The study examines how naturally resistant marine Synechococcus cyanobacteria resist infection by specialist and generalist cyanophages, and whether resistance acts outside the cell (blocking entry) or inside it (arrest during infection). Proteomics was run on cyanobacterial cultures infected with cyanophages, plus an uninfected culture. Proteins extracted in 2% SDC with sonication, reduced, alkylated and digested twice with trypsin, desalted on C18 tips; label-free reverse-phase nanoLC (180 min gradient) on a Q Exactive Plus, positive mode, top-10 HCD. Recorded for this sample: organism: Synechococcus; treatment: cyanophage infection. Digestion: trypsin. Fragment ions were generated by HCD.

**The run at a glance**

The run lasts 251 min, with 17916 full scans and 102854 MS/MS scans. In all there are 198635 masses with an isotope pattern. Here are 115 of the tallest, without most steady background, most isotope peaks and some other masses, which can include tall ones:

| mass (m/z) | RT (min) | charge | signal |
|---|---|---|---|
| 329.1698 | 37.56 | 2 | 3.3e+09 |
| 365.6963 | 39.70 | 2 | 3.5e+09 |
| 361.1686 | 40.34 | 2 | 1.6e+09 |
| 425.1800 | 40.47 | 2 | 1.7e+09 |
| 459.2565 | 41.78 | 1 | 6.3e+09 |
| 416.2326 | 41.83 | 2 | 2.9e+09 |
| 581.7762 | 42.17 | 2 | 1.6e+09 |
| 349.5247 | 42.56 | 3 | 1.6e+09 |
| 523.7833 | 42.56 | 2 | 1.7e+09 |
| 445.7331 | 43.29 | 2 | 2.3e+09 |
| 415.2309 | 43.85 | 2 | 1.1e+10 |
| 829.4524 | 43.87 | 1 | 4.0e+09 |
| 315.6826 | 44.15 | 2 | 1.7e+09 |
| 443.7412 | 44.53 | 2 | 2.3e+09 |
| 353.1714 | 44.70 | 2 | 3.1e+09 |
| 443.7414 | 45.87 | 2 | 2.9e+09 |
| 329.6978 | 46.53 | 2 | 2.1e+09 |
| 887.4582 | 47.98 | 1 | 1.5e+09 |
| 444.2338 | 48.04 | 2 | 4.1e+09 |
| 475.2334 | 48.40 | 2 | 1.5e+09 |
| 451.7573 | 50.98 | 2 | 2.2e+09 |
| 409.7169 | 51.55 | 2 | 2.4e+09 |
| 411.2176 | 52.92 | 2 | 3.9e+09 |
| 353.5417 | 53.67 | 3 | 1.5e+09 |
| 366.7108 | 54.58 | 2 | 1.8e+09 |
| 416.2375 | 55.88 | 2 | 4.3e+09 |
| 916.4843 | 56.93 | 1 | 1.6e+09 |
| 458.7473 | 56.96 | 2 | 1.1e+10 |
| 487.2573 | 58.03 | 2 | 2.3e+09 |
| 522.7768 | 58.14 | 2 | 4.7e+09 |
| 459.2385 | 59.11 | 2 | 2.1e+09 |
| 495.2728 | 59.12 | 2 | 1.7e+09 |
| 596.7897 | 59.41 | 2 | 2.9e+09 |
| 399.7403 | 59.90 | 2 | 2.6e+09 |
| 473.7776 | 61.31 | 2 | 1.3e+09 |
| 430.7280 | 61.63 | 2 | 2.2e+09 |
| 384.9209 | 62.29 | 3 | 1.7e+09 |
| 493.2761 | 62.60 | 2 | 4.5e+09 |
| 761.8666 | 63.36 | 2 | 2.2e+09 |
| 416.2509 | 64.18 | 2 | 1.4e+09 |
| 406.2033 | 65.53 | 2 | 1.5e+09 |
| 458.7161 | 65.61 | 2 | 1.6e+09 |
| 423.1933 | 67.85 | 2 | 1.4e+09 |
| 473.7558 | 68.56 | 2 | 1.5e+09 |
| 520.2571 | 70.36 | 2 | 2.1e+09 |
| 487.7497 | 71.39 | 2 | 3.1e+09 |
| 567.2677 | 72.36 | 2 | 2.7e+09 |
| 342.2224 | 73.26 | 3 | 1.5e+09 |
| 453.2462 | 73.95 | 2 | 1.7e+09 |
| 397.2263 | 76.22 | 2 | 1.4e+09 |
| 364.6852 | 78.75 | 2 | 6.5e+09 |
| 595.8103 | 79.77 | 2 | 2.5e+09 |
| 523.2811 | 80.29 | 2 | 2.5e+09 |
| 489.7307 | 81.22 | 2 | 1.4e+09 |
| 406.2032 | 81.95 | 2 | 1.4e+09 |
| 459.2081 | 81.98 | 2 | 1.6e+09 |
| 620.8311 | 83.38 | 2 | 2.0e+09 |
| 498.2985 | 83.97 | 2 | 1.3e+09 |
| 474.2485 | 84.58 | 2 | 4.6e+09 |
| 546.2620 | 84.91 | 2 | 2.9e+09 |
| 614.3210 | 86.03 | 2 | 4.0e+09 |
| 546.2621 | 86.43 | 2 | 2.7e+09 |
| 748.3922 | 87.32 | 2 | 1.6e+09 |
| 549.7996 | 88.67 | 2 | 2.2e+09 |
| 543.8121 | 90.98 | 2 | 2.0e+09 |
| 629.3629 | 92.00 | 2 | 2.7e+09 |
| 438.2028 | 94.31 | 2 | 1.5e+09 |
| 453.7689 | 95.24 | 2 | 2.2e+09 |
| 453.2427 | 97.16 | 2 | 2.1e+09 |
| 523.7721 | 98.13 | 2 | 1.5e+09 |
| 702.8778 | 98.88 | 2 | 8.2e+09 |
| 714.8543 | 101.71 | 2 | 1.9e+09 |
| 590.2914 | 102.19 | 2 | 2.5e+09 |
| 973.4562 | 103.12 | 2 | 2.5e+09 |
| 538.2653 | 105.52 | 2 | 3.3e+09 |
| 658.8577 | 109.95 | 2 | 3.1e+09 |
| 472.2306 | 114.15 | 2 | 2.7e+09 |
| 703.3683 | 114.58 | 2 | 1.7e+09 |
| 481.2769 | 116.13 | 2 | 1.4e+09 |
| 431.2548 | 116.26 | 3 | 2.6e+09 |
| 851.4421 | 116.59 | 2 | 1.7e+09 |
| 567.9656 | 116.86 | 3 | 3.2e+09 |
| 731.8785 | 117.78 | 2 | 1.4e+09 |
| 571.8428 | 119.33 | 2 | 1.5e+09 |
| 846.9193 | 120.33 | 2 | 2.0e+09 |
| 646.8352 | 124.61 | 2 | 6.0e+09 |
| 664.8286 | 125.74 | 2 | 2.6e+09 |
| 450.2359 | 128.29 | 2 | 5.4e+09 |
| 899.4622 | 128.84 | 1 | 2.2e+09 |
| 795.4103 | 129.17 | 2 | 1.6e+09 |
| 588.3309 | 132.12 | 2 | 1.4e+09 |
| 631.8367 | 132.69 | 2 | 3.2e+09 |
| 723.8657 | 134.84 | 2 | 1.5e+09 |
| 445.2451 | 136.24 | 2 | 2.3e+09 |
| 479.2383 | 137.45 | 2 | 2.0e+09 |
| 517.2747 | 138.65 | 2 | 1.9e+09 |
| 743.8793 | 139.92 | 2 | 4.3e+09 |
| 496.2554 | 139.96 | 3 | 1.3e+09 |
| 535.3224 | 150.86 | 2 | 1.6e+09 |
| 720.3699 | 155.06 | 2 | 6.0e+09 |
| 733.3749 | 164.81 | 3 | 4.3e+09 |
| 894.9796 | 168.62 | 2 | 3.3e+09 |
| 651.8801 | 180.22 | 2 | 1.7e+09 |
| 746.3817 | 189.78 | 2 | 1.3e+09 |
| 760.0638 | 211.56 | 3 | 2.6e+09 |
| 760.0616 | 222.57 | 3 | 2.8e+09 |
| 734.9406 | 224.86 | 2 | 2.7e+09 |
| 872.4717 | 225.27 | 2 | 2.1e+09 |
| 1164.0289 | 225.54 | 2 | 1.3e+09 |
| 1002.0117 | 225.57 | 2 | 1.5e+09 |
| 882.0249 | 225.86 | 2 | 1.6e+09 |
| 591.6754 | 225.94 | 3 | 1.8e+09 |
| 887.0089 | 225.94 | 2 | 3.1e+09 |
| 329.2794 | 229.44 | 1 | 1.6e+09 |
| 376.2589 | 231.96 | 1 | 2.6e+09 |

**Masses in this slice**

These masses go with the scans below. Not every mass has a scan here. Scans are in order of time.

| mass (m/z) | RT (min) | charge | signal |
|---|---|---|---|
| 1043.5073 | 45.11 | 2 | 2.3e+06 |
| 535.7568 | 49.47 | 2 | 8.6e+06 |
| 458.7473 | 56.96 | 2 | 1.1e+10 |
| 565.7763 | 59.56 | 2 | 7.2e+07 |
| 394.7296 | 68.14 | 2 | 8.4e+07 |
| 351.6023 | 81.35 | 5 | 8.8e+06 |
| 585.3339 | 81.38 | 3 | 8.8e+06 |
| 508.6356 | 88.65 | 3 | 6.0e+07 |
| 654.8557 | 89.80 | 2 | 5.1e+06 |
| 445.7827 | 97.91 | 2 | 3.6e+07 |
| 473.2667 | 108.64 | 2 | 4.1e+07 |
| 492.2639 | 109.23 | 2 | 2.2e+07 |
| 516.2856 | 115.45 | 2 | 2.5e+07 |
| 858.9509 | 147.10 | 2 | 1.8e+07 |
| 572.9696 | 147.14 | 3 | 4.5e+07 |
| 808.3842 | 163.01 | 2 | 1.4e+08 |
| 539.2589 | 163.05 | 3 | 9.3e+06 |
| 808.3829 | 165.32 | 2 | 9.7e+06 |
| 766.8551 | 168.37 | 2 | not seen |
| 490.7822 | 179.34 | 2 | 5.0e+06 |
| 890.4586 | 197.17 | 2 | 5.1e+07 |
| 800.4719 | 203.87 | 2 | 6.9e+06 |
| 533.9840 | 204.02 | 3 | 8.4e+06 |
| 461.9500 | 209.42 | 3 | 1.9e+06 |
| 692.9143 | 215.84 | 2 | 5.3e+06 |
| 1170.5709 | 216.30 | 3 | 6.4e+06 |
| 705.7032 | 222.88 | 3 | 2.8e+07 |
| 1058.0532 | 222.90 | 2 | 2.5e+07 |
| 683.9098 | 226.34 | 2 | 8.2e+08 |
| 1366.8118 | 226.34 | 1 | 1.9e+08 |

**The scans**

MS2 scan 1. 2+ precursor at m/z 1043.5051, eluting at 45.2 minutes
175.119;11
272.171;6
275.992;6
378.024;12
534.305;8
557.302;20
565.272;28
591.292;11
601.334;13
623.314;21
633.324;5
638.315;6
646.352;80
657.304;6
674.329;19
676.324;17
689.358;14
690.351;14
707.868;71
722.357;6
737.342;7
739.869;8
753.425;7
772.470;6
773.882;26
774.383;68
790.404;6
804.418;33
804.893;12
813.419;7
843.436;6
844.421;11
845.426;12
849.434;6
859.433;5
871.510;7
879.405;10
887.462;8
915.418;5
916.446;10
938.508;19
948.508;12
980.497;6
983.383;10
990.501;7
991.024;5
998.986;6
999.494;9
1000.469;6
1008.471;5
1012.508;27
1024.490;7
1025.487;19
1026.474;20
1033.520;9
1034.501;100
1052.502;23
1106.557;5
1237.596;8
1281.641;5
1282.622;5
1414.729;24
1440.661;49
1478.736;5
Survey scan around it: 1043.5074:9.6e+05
Candidate sequences: no confident match

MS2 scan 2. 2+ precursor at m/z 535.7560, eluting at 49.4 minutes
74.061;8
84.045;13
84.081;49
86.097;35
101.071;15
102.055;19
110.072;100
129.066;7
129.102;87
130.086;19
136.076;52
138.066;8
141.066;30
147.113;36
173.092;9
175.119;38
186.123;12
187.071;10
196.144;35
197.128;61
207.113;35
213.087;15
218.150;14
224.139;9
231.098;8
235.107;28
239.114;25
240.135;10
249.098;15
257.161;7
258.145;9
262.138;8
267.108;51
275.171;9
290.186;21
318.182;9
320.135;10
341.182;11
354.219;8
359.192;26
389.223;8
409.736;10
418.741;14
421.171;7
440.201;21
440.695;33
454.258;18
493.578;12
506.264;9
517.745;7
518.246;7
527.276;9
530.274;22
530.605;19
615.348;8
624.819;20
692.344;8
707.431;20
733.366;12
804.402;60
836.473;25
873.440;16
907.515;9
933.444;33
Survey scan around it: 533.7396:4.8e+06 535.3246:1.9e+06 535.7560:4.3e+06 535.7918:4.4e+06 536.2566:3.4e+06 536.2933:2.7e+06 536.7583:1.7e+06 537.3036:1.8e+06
Candidate sequences:
#1 HEAGC[Carbamidomethyl]EIVR | 0.99
Fragment matches:
ion	m/z
y1	175.12
y6	733.37
y7	804.40
y8	933.44
b2	267.11
y2-17	257.16
b2-18	249.10
b3-18	320.14
a2	239.11
E-18 immonium	84.05
L/I immonium	86.10
E immonium	102.06
H immonium	110.07

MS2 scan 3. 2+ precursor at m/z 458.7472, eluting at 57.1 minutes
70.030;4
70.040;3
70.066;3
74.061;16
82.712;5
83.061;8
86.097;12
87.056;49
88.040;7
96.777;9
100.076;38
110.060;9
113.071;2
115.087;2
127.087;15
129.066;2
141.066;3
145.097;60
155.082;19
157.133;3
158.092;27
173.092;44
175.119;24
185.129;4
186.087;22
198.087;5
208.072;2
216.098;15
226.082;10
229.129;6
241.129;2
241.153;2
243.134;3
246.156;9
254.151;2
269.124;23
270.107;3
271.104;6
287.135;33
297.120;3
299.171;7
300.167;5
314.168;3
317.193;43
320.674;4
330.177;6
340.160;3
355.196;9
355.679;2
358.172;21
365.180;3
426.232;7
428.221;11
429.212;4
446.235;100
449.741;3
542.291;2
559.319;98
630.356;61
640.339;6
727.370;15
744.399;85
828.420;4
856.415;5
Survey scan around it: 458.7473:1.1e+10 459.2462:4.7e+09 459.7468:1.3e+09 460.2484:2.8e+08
Candidate sequences: none found

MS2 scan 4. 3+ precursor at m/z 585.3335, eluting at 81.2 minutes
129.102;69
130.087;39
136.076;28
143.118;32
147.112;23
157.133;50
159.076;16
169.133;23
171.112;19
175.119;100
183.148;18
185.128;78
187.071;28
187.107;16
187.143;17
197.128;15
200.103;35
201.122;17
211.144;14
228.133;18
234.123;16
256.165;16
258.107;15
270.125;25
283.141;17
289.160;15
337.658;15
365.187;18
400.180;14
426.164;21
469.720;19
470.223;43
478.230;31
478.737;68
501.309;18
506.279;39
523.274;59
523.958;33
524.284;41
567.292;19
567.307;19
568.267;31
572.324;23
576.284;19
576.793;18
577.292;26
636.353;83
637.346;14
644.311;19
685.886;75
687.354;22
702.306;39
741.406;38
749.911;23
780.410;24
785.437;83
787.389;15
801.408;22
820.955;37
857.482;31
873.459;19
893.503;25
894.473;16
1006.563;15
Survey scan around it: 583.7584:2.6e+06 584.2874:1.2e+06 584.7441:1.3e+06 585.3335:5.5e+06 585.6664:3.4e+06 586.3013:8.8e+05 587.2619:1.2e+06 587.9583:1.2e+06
Candidate sequences:
#1 LAAQVGAHLLEKPHGGR | 0.99
Fragment matches:
ion	m/z
y1	175.12
y3	289.16
y5	523.27
y7	780.41
y8	893.50
y10(2+)	572.32
y12(2+)	636.35
y13(2+)	685.89
y14(2+)	749.91
y15(2+)	785.44
y15(3+)	523.96
y16(2+)	820.96
b2	185.13
b3	256.17
y14-17(2+)	741.41
a2	157.13
internal-VGA	228.13

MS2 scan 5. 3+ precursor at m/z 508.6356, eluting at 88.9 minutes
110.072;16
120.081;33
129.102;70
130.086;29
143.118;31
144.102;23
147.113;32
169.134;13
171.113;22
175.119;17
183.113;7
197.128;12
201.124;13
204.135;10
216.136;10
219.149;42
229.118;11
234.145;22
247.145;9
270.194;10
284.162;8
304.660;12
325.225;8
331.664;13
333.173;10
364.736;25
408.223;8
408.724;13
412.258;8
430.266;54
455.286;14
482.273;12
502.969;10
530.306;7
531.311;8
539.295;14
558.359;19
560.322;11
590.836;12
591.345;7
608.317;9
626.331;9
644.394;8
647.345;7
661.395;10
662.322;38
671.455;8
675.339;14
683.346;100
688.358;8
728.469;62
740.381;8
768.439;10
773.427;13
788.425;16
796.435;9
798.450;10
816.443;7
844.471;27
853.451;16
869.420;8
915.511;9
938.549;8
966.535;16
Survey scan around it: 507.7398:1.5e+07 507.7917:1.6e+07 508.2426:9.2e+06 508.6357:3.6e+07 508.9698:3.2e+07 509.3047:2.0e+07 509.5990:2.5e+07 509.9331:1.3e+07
Candidate sequences:
#1 QIPE[Methyl]GSGIGIKPVSK | 0.80
#2 something unlisted | 0.20
Fragment matches:
ion	m/z
y1	147.11
y2	234.15
y4	430.27
y5	558.36
y6	671.46
y7	728.47
y7(2+)	364.74
b7	683.35
b8	796.44
b9	853.45
b10	966.54
y1-18	129.10
y1-17	130.09
y2-18	216.14
y4-18	412.26
b11-17(2+)	539.30
internal-PVS	284.16
internal-KPV	325.23

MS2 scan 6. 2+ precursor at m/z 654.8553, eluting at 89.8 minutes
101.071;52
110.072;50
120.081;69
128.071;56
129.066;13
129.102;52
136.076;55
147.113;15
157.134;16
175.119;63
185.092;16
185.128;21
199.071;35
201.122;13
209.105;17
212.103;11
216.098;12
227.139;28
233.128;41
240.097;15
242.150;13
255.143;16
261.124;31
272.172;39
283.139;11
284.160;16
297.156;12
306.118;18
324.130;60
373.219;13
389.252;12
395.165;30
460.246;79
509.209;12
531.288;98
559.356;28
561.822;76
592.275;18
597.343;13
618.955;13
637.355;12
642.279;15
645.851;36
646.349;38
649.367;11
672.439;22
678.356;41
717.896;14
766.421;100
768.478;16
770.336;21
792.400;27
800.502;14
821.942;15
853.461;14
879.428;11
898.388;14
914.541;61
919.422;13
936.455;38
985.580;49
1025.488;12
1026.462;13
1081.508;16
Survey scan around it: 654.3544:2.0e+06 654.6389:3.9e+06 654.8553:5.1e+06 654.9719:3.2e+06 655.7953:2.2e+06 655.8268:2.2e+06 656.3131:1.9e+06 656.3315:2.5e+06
Candidate sequences:
#1 ADHANQLVATIR | 0.99
Fragment matches:
ion	m/z
y1	175.12
y3	389.25
y5	559.36
y6	672.44
y7	800.50
y8	914.54
y9	985.58
y10(2+)	561.82
b3	324.13
b4	395.17
b5	509.21
b3-18	306.12
parent-18(2+)	645.85
Q immonium	101.07
H immonium	110.07
parent-18(2+) 13C	646.35

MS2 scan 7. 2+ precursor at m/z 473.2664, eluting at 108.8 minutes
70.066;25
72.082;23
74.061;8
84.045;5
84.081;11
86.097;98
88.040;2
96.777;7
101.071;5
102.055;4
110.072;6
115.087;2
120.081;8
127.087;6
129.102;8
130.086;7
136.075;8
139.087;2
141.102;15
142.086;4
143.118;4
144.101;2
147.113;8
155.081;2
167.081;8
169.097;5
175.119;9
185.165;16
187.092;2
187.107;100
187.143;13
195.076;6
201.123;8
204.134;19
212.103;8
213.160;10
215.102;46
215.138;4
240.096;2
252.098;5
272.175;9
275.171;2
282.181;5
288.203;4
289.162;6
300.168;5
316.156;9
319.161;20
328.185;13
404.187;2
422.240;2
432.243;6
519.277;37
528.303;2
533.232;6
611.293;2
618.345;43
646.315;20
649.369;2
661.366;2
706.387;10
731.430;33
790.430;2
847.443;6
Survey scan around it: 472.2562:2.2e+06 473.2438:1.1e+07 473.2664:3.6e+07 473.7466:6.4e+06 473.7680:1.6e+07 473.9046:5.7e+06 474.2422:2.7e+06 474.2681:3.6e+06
Candidate sequences:
#1 DVIVSIDGK | 0.99
Fragment matches:
ion	m/z
y1	147.11
y2	204.13
y3	319.16
y4	432.24
y5	519.28
y6	618.35
y7	731.43
b2	215.10
b3	328.19
y1-18	129.10
y1-17	130.09
a1	88.04
a2	187.11
internal-VI-28	185.17
internal-SI	201.12
internal-VI	213.16
V immonium	72.08
K-17 immonium	84.08
L/I immonium	86.10

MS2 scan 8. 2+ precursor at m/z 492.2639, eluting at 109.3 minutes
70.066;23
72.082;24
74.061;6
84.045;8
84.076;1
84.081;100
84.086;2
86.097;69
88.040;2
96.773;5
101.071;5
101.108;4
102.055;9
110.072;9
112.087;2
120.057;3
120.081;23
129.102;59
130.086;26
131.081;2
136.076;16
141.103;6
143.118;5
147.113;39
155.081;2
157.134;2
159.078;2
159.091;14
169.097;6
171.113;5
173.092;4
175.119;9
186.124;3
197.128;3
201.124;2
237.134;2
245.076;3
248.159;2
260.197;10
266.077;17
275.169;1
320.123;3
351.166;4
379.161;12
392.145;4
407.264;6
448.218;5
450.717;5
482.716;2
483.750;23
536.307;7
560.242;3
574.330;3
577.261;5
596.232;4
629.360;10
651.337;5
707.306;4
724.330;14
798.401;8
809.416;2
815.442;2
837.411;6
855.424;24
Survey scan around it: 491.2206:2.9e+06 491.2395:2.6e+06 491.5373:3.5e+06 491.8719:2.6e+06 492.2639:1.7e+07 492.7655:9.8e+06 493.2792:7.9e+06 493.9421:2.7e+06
Candidate sequences:
#1 KGFDEFIK | 0.99
Fragment matches:
ion	m/z
y1	147.11
y2	260.20
y3	407.26
y4	536.31
y5	651.34
y6	798.40
y7	855.42
b2	186.12
b4	448.22
b5	577.26
b6	724.33
b7	837.41
y1-18	129.10
y1-17	130.09
b2-17	169.10
b6-17	707.31
a1	101.11
a7	809.42
parent-17(2+)	483.75
internal-DE	245.08
internal-GFD	320.12
internal-FDE	392.15
E-18 immonium	84.05
K-17 immonium	84.08
L/I immonium	86.10
D immonium	88.04
E immonium	102.06
F immonium	120.08

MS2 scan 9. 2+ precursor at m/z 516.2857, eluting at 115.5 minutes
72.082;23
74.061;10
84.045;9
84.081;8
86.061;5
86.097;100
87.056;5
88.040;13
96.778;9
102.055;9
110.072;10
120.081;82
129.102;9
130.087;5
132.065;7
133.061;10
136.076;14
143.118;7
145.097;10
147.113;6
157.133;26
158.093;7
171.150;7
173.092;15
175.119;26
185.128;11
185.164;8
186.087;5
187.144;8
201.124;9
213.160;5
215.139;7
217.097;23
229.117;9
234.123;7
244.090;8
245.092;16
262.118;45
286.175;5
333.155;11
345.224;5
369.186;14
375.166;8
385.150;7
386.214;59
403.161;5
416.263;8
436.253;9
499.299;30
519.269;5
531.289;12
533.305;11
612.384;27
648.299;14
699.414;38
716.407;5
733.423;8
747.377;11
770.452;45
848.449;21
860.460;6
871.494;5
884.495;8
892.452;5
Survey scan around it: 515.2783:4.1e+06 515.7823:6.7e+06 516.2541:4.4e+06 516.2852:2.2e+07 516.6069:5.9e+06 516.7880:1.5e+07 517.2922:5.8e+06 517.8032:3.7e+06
Candidate sequences:
#1 FNASLIPNR | 0.99
Fragment matches:
ion	m/z
y1	175.12
y3	386.21
y4	499.30
y5	612.38
y6	699.41
y7	770.45
y8	884.50
b2	262.12
b3	333.16
y1-17	158.09
y3-17	369.19
b2-17	245.09
b4-17	403.16
a2	234.12
internal-NA	186.09
internal-SL	201.12
L/I immonium	86.10
N immonium	87.06
F immonium	120.08

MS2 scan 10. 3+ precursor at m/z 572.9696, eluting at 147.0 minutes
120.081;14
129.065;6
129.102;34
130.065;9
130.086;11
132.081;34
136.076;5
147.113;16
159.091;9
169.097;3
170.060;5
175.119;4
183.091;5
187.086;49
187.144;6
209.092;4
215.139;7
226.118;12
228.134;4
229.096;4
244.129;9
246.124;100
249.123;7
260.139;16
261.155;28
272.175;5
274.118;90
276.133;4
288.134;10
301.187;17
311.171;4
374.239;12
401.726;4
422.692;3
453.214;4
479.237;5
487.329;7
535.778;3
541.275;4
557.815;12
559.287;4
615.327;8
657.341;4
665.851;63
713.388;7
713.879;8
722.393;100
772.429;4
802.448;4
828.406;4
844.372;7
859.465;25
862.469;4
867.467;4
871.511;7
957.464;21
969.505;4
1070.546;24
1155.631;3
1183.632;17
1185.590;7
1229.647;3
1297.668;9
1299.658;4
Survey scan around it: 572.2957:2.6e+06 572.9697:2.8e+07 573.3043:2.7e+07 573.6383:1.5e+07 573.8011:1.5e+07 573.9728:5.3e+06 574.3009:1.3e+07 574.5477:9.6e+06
Candidate sequences:
#1 SWITDNERVEILNK | 0.99
Fragment matches:
ion	m/z
y1	147.11
y2	261.16
y3	374.24
y9(2+)	557.82
y10	1229.65
y10(2+)	615.33
y11(2+)	665.85
y12(2+)	722.39
b2	274.12
y1-18	129.10
y1-17	130.09
y2-17	244.13
y11-17(2+)	657.34
y12-18(2+)	713.39
y12-17(2+)	713.88
a2	246.12
internal-IT-28	187.14
internal-IT	215.14
internal-LN	228.13
W immonium	159.09

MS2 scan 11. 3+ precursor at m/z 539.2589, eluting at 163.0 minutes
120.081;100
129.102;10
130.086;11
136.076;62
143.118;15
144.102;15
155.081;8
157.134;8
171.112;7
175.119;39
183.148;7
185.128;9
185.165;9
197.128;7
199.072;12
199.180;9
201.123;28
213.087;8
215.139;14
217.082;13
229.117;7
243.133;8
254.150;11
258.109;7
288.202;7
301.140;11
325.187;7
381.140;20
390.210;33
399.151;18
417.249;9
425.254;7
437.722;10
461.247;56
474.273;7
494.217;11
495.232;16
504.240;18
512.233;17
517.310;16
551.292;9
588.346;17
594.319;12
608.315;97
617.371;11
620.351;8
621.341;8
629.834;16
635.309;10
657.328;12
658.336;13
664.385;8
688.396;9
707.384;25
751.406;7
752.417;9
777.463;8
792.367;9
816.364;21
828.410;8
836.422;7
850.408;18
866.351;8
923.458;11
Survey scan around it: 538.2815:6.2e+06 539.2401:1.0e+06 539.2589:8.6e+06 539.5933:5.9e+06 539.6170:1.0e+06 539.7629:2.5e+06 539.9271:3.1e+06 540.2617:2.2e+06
Candidate sequences:
#1 EDATIYSEVFATNR | 0.99
Fragment matches:
ion	m/z
y1	175.12
y3	390.21
y4	461.25
y5	608.32
y6	707.38
y7	836.42
y8	923.46
b4-18	399.15
b5-18	512.23
a2	217.08
internal-TI-18	197.13
internal-EV-28	201.12
internal-TI	215.14
internal-EV	229.12
F immonium	120.08
Y immonium	136.08

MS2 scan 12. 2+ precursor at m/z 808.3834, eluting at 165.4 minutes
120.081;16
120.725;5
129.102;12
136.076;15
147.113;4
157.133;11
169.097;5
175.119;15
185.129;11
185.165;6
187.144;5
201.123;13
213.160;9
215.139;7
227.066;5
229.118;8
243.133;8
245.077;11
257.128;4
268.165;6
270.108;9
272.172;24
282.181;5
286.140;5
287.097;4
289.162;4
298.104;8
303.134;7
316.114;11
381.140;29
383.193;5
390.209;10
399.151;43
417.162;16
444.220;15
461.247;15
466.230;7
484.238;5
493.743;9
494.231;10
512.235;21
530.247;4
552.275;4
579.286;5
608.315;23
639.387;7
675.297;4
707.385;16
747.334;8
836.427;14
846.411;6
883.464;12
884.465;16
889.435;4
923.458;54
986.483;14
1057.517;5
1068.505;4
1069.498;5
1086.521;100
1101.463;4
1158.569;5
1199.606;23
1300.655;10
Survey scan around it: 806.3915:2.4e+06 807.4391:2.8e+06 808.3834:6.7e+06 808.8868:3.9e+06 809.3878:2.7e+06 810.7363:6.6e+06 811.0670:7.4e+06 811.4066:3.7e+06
Same neutral mass as scan 11, at another charge, but 2 min later. Recurring here: scan 11's y1, y3, y4, y5, y6, y7 and y8.
Candidate sequences:
#1 EDATIYSEVFATNR | 0.99
Fragment matches:
ion	m/z
y1	175.12
y2	289.16
y3	390.21
y4	461.25
y5	608.32
y6	707.39
y7	836.43
y8	923.46
y9	1086.52
y10	1199.61
y11	1300.66
b2	245.08
b3	316.11
b4	417.16
b5	530.25
y4-17	444.22
y9-18	1068.51
y9-17	1069.50
b2-18	227.07
b3-18	298.10
b4-18	399.15
b5-18	512.24
b6-18	675.30
internal-TI-28	187.14
internal-EV-28	201.12
internal-TI	215.14
internal-EV	229.12
F immonium	120.08
Y immonium	136.08

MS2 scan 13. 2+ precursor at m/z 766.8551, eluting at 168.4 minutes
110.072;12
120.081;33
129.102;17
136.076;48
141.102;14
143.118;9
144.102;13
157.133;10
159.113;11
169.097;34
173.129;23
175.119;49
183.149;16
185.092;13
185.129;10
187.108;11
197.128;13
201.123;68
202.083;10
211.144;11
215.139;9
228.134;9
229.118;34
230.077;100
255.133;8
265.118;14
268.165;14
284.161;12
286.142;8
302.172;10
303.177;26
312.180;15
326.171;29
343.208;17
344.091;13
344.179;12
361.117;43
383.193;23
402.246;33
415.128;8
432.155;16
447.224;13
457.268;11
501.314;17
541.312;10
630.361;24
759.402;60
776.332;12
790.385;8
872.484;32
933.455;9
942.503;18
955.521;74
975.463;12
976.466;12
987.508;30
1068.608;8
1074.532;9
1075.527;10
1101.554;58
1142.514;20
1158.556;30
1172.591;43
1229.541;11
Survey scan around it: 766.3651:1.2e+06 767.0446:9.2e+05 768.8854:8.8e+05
Candidate sequences:
#1 DNMANDIN[Deamidated]EIVQR | 0.90
Fragment matches:
ion	m/z
y1	175.12
y2	303.18
y3	402.25
y6	759.40
y7	872.48
y8	987.51
y9	1101.55
y10	1172.59
b2	230.08
b3	361.12
b4	432.16
b3-17	344.09
b4-17	415.13
a2	202.08

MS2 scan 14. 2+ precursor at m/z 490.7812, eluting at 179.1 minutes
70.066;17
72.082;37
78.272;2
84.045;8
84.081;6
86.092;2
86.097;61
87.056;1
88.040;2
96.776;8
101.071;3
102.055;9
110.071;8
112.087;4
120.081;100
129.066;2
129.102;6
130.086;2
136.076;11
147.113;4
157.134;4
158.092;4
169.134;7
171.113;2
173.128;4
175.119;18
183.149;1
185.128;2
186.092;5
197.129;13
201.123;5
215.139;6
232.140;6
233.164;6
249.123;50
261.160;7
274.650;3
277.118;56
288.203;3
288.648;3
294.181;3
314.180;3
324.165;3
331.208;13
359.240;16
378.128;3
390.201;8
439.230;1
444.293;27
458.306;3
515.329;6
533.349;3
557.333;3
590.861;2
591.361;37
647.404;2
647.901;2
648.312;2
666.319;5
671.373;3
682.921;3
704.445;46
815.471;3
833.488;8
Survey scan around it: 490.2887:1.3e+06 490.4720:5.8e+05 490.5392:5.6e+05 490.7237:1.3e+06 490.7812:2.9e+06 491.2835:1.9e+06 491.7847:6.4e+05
Candidate sequences:
#1 FELFIVGR | 0.99
Fragment matches:
ion	m/z
y1	175.12
y2	232.14
y3	331.21
y4	444.29
y5	591.36
y6	704.45
y7	833.49
b2	277.12
b3	390.20
y1-17	158.09
y3-17	314.18
y7-18	815.47
a2	249.12
internal-LF-28	233.16
internal-LF	261.16
V immonium	72.08
E-18 immonium	84.05
L/I immonium	86.10
E immonium	102.06
R-17 immonium	112.09
F immonium	120.08

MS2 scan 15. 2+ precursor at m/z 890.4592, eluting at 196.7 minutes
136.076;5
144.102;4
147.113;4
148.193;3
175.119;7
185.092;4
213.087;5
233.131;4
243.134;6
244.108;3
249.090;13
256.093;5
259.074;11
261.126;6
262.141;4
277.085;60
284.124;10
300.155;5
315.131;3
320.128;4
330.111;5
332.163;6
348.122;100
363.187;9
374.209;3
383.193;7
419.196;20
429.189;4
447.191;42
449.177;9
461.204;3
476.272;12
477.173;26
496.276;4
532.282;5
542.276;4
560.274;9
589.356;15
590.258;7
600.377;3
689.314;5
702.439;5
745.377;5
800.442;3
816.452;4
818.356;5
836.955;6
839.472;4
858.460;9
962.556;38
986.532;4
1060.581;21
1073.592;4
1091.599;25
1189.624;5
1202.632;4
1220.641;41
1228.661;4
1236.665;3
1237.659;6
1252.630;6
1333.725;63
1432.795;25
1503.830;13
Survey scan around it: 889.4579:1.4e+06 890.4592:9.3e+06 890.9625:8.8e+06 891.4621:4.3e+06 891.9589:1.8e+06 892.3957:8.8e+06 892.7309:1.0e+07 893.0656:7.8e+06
Candidate sequences:
#1 M[Oxidation]EAVLEEPYILLTDK | 0.99
Fragment matches:
ion	m/z
y1	147.11
y2	262.14
y3	363.19
y4	476.27
y5	589.36
y6	702.44
y8	962.56
y9	1091.60
y10	1220.64
y11	1333.73
y12	1432.80
y13	1503.83
b2	277.09
b3	348.12
b4	447.19
b5	560.27
b6	689.31
b7	818.36
y9-18	1073.59
y10-18	1202.63
b2-64	213.09
b2-18	259.07
b3-64	284.12
b3-18	330.11
b4-64	383.19
b5-64	496.28
a2	249.09
a3	320.13
a4	419.20
a5	532.28
parent-64(2+)	858.46
internal-LE	243.13
internal-PY	261.13
internal-EAV	300.16
internal-PYI	374.21
internal-PYILL	600.38
Y immonium	136.08

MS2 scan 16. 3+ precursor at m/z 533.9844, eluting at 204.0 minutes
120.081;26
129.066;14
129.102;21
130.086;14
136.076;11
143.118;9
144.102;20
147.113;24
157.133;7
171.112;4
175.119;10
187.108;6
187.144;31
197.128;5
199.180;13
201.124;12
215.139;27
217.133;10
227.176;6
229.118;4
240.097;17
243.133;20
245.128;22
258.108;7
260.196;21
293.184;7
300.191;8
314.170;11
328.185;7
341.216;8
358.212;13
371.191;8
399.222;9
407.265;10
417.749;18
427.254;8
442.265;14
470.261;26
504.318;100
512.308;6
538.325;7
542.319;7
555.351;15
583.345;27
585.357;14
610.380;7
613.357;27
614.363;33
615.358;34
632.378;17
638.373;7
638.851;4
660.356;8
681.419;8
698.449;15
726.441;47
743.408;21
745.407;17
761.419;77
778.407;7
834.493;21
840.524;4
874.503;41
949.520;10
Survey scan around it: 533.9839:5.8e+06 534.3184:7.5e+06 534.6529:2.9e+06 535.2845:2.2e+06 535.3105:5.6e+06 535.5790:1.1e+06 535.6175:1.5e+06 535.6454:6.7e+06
Candidate sequences:
#1 LK[Carboxymethyl]ELALLEQPFIK | 0.75
#2 something unlisted | 0.25
Fragment matches:
ion	m/z
y1	147.11
y2	260.20
y3	407.27
y4	504.32
y5	632.38
y6	761.42
y7	874.50
b2	300.19
b4	542.32
b5	613.36
b6	726.44
y1-18	129.10
y1-17	130.09
y6-18	743.41
a5	585.36
a6	698.45
internal-LL-28	199.18
internal-EL-28	215.14
internal-PF-28	217.13
internal-LL	227.18
internal-EQ-18	240.10
internal-EL	243.13
internal-PF	245.13
internal-EQ	258.11
internal-ELA	314.17
internal-PFI	358.21
internal-LEQ	371.19
internal-ELAL	427.25
F immonium	120.08

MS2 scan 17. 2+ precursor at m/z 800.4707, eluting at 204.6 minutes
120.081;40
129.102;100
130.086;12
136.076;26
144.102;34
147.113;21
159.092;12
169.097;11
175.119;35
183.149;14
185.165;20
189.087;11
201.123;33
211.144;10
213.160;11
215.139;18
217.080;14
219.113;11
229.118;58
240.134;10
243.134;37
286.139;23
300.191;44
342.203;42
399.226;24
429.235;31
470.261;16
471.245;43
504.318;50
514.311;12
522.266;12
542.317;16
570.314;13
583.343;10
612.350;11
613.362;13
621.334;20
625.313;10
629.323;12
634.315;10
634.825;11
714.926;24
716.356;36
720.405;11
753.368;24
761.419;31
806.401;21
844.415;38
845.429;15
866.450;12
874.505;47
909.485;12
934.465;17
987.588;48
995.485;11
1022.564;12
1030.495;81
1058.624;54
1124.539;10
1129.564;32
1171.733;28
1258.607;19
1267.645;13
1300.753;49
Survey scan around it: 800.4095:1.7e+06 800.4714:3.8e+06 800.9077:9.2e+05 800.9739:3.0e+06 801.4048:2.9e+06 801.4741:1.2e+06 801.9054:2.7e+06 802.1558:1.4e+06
Candidate sequences:
#1 LK[Carboxymethyl]ELALLEQPFIK | 0.55
#2 [Carboxymethyl]-LKELALLEQPFIK | 0.05
#3 something unlisted | 0.40
The fragments leave the site open.
Fragment matches (first sequence):
ion	m/z
y1	147.11
y4	504.32
y6	761.42
y7	874.51
y8	987.59
y9	1058.62
y11	1300.75
b2	300.19
b3	429.24
b4	542.32
b5	613.36
y1-18	129.10
y1-17	130.09
F immonium	120.08

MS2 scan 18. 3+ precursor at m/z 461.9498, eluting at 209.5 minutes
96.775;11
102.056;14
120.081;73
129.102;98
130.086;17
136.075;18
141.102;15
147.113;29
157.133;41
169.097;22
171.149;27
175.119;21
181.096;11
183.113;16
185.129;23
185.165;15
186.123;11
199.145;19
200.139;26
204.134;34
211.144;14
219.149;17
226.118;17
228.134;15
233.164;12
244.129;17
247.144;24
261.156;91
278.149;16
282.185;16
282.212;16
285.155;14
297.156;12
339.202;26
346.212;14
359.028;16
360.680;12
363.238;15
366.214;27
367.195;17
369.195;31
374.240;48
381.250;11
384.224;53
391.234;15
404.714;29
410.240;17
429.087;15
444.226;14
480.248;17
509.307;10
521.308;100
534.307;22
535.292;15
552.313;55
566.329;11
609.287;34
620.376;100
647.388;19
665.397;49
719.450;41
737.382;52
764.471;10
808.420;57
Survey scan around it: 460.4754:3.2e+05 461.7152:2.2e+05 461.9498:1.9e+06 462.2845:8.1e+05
Candidate sequences:
#1 QVGVPALVVFLNK | 0.99
Fragment matches:
ion	m/z
y1	147.11
y2	261.16
y3	374.24
y4	521.31
y5	620.38
y6	719.45
b2	228.13
b3	285.16
b4	384.22
b6	552.31
b7	665.40
b8	764.47
y1-18	129.10
y1-17	130.09
y2-17	244.13
b4-18	366.21
b4-17	367.20
b6-18	534.31
b6-17	535.29
b7-18	647.39
a2	200.14
internal-PA-28	141.10
internal-AL-28	157.13
internal-PA	169.10
internal-VV-28	171.15
internal-AL	185.13
internal-VV	199.15
internal-VF-28	219.15
internal-VF	247.14
internal-VVF	346.21
internal-VPAL	381.25
F immonium	120.08

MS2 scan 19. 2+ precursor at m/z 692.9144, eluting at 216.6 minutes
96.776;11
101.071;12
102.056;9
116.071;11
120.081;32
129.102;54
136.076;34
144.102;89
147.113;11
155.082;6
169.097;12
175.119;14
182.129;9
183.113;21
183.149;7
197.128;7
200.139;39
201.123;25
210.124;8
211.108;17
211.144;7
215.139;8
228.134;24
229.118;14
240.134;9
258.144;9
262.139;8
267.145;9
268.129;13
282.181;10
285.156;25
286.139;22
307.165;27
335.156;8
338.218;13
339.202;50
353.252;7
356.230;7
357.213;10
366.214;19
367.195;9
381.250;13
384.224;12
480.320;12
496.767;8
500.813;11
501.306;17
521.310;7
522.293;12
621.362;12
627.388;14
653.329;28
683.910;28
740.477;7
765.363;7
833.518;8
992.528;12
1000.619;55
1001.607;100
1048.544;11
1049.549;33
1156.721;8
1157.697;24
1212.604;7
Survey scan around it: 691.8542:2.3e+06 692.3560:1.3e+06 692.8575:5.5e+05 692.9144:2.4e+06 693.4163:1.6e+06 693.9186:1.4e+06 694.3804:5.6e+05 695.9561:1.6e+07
Relative to scan 18, the neutral mass is about 0.99 Da heavier. Recurring here: that scan's b2, b3, b4 and y1. Moved by the same mass: scan 18's y2 to 262.14, y4 to 522.29, y5 to 621.36.
Candidate sequences:
#1 QVGVPALVVFLN[Deamidated]K | 0.98
Fragment matches:
ion	m/z
y1	147.11
y2	262.14
y4	522.29
y5	621.36
y7	833.52
y9	1001.61
y9(2+)	501.31
y11	1157.70
b2	228.13
b3	285.16
b4	384.22
y1-18	129.10
y3-18	357.21
b2-18	210.12
b2-17	211.11
b3-18	267.15
b3-17	268.13
b4-18	366.21
b4-17	367.20
a1	101.07
a2	200.14
a4	356.23
parent-18(2+)	683.91
internal-PAL	282.18
internal-VPAL	381.25
internal-PALVV	480.32
internal-PALVVF	627.39
F immonium	120.08

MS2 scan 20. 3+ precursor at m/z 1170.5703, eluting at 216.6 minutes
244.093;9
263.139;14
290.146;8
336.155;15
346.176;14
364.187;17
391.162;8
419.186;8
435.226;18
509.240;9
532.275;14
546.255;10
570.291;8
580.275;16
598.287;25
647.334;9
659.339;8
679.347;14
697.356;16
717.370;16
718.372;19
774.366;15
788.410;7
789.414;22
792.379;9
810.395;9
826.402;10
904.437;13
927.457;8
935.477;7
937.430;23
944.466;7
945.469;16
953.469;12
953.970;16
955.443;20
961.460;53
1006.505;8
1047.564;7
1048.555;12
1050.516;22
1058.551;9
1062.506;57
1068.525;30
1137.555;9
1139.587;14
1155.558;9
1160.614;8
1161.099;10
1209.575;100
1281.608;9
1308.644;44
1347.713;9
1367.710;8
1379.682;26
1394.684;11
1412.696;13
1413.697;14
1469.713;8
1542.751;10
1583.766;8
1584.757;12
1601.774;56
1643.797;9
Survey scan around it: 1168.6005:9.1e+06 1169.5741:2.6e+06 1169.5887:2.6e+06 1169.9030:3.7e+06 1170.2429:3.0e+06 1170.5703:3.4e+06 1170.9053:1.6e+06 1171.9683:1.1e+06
Candidate sequences:
#1 MAAC[Carbamidomethyl]LRDM[Oxidation]EIVLRYITYAIFTGDASVLEDR with an M+1 precursor | 0.65
#2 M[Oxidation]AAC[Carbamidomethyl]LRDMEIVLRYITYAIFTGDASVLEDR with an M+1 precursor | 0.25
The fragments leave the site open.
Fragment matches (first sequence):
ion	m/z
y2	290.15
y3	419.19
y4	532.28
y6	718.37
y7	789.41
y8	904.44
y9	961.46
y10	1062.51
y11	1209.58
y13(2+)	697.36
b28-17(2+)	1601.77
internal-GDA	244.09
internal-TYA	336.16

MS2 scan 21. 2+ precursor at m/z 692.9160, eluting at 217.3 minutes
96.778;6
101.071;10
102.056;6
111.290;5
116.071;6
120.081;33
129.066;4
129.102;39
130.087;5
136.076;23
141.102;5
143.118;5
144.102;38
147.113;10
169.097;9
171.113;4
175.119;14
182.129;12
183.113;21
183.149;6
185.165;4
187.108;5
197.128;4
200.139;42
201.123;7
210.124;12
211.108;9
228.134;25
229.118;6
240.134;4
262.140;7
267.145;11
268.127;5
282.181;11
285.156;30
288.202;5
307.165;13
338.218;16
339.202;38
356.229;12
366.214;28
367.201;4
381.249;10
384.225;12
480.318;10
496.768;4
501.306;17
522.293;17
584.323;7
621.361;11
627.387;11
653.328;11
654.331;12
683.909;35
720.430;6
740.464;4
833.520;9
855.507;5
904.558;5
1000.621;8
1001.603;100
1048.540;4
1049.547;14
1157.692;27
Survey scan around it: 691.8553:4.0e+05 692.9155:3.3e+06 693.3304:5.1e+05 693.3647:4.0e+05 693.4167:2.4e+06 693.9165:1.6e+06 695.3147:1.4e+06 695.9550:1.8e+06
Same precursor as scan 19. Recurring here: scan 19's y1, y2, y4, y5, y7, y9, y9(2+) and y11.
Candidate sequences:
#1 QVGVPALVVFLN[Deamidated]K | 0.99
Fragment matches:
ion	m/z
y1	147.11
y2	262.14
y4	522.29
y5	621.36
y6	720.43
y7	833.52
y8	904.56
y9	1001.60
y9(2+)	501.31
y11	1157.69
b2	228.13
b3	285.16
b4	384.23
y1-18	129.10
y1-17	130.09
b2-18	210.12
b2-17	211.11
b3-18	267.15
b3-17	268.13
b4-18	366.21
b4-17	367.20
a1	101.07
a2	200.14
a4	356.23
parent-18(2+)	683.91
internal-PA-28	141.10
internal-PA	169.10
internal-VP	197.13
internal-LN[Deamidated]-28	201.12
internal-LN[Deamidated]	229.12
internal-PAL	282.18
internal-VPAL	381.25
internal-PALVV	480.32
internal-PALVVF	627.39
F immonium	120.08

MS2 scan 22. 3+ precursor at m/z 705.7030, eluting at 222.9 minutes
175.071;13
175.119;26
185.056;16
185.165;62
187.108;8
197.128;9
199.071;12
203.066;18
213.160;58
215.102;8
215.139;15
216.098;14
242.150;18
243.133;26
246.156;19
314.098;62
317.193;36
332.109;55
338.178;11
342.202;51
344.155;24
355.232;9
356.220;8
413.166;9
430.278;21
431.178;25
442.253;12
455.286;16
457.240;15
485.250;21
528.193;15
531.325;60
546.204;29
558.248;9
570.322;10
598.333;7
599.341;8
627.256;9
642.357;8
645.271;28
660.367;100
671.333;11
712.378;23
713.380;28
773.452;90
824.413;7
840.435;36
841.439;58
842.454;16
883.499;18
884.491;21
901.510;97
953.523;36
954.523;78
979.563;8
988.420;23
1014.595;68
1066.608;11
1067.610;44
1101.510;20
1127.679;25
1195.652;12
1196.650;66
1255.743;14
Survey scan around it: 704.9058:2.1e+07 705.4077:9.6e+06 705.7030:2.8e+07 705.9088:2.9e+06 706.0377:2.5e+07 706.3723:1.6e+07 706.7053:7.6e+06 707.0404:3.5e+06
Candidate sequences:
#1 DSEVDVSQQLLQLETLAAR | 0.99
Fragment matches:
ion	m/z
y1	175.12
y2	246.16
y3	317.19
y4	430.28
y5	531.33
y6	660.37
y7	773.45
y8	901.51
y9	1014.60
y10	1127.68
y11	1255.74
b2	203.07
b3	332.11
b4	431.18
b5	546.20
b6	645.27
b9	988.42
b10	1101.51
y6-18	642.36
y8-18	883.50
y8-17	884.49
y8-18(2+)	442.25
b2-18	185.06
b3-18	314.10
b4-18	413.17
b5-18	528.19
b6-18	627.26
a2	175.07
internal-VS	187.11
internal-TL-18	197.13
internal-VD	215.10
internal-TL	215.14
internal-SQ	216.10
internal-QL	242.15
internal-LE	243.13
internal-SQQ	344.16
internal-QLL	355.23
internal-SQQL	457.24

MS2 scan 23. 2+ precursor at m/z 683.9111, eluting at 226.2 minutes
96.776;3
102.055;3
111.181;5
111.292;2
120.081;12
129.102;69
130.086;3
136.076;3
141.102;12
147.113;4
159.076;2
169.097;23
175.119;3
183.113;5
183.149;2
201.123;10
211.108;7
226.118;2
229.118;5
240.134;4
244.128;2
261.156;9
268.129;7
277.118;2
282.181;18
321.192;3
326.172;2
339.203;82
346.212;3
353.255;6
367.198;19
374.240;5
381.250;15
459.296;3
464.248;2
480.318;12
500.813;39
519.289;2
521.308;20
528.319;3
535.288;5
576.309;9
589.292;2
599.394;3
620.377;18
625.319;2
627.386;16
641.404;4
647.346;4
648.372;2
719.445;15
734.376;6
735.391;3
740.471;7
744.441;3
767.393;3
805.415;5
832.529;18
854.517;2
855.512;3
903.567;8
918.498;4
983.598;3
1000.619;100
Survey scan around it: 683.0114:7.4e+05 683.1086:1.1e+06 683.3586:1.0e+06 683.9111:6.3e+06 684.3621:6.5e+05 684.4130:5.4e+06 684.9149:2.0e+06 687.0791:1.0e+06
Relative to scan 18, the neutral mass is about 17.02 Da lighter. The peaks in common include scan 18's y1, y2, y3, y4, y5 and y6. Shifted by that mass: that scan's b2 to 211.11, b3 to 268.13, b4 to 367.20, b6 to 535.29, b7 to 648.37.
Candidate sequences:
#1 [Gln->pyro-Glu]-QVGVPALVVFLNK | 0.99
Fragment matches:
ion	m/z
y1	147.11
y2	261.16
y3	374.24
y4	521.31
y5	620.38
y6	719.45
y7	832.53
y8	903.57
y9	1000.62
y9(2+)	500.81
b2	211.11
b3	268.13
b4	367.20
b5	464.25
b6	535.29
b7	648.37
y1-18	129.10
y1-17	130.09
y2-17	244.13
y9-17	983.60
a2	183.11
a3	240.13
a4	339.20
internal-PA-28	141.10
internal-PA	169.10
internal-PAL	282.18
internal-VVF	346.21
internal-VPAL	381.25
internal-LVVF	459.30
internal-PALVV	480.32
internal-PALVVF	627.39
F immonium	120.08

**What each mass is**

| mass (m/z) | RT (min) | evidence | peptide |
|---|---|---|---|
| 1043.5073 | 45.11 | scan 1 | not assigned |
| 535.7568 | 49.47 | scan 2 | HEAGC[Carbamidomethyl]EIVR |
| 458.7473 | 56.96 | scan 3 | not assigned |
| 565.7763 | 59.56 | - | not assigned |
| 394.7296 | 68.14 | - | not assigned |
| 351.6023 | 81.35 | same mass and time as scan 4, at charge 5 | LAAQVGAHLLEKPHGGR |
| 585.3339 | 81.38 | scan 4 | LAAQVGAHLLEKPHGGR |
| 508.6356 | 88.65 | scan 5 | QIPE[Methyl]GSGIGIKPVSK (uncertain) |
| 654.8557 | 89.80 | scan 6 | ADHANQLVATIR |
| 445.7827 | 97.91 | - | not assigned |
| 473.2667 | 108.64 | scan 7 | DVIVSIDGK |
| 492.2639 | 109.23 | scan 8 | KGFDEFIK |
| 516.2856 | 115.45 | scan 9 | FNASLIPNR |
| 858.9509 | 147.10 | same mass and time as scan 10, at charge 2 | SWITDNERVEILNK |
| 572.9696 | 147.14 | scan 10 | SWITDNERVEILNK |
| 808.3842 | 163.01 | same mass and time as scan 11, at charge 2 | EDATIYSEVFATNR |
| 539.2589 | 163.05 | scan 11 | EDATIYSEVFATNR |
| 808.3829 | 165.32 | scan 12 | EDATIYSEVFATNR |
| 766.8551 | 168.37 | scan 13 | DNMANDIN[Deamidated]EIVQR |
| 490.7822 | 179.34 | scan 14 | FELFIVGR |
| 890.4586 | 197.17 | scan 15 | M[Oxidation]EAVLEEPYILLTDK |
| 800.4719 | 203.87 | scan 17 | LK[Carboxymethyl]ELALLEQPFIK (uncertain) |
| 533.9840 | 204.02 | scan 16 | LK[Carboxymethyl]ELALLEQPFIK (uncertain) |
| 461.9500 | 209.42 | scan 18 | QVGVPALVVFLNK |
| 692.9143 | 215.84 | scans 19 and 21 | QVGVPALVVFLN[Deamidated]K |
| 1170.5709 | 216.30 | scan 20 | MAAC[Carbamidomethyl]LRDM[Oxidation]EIVLRYITYAIFTGDASVLEDR with an M+1 precursor (site uncertain) |
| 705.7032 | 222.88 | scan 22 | DSEVDVSQQLLQLETLAAR |
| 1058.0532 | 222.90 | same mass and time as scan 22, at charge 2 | DSEVDVSQQLLQLETLAAR |
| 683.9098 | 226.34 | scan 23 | [Gln->pyro-Glu]-QVGVPALVVFLNK |
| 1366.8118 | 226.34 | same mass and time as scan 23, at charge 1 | [Gln->pyro-Glu]-QVGVPALVVFLNK |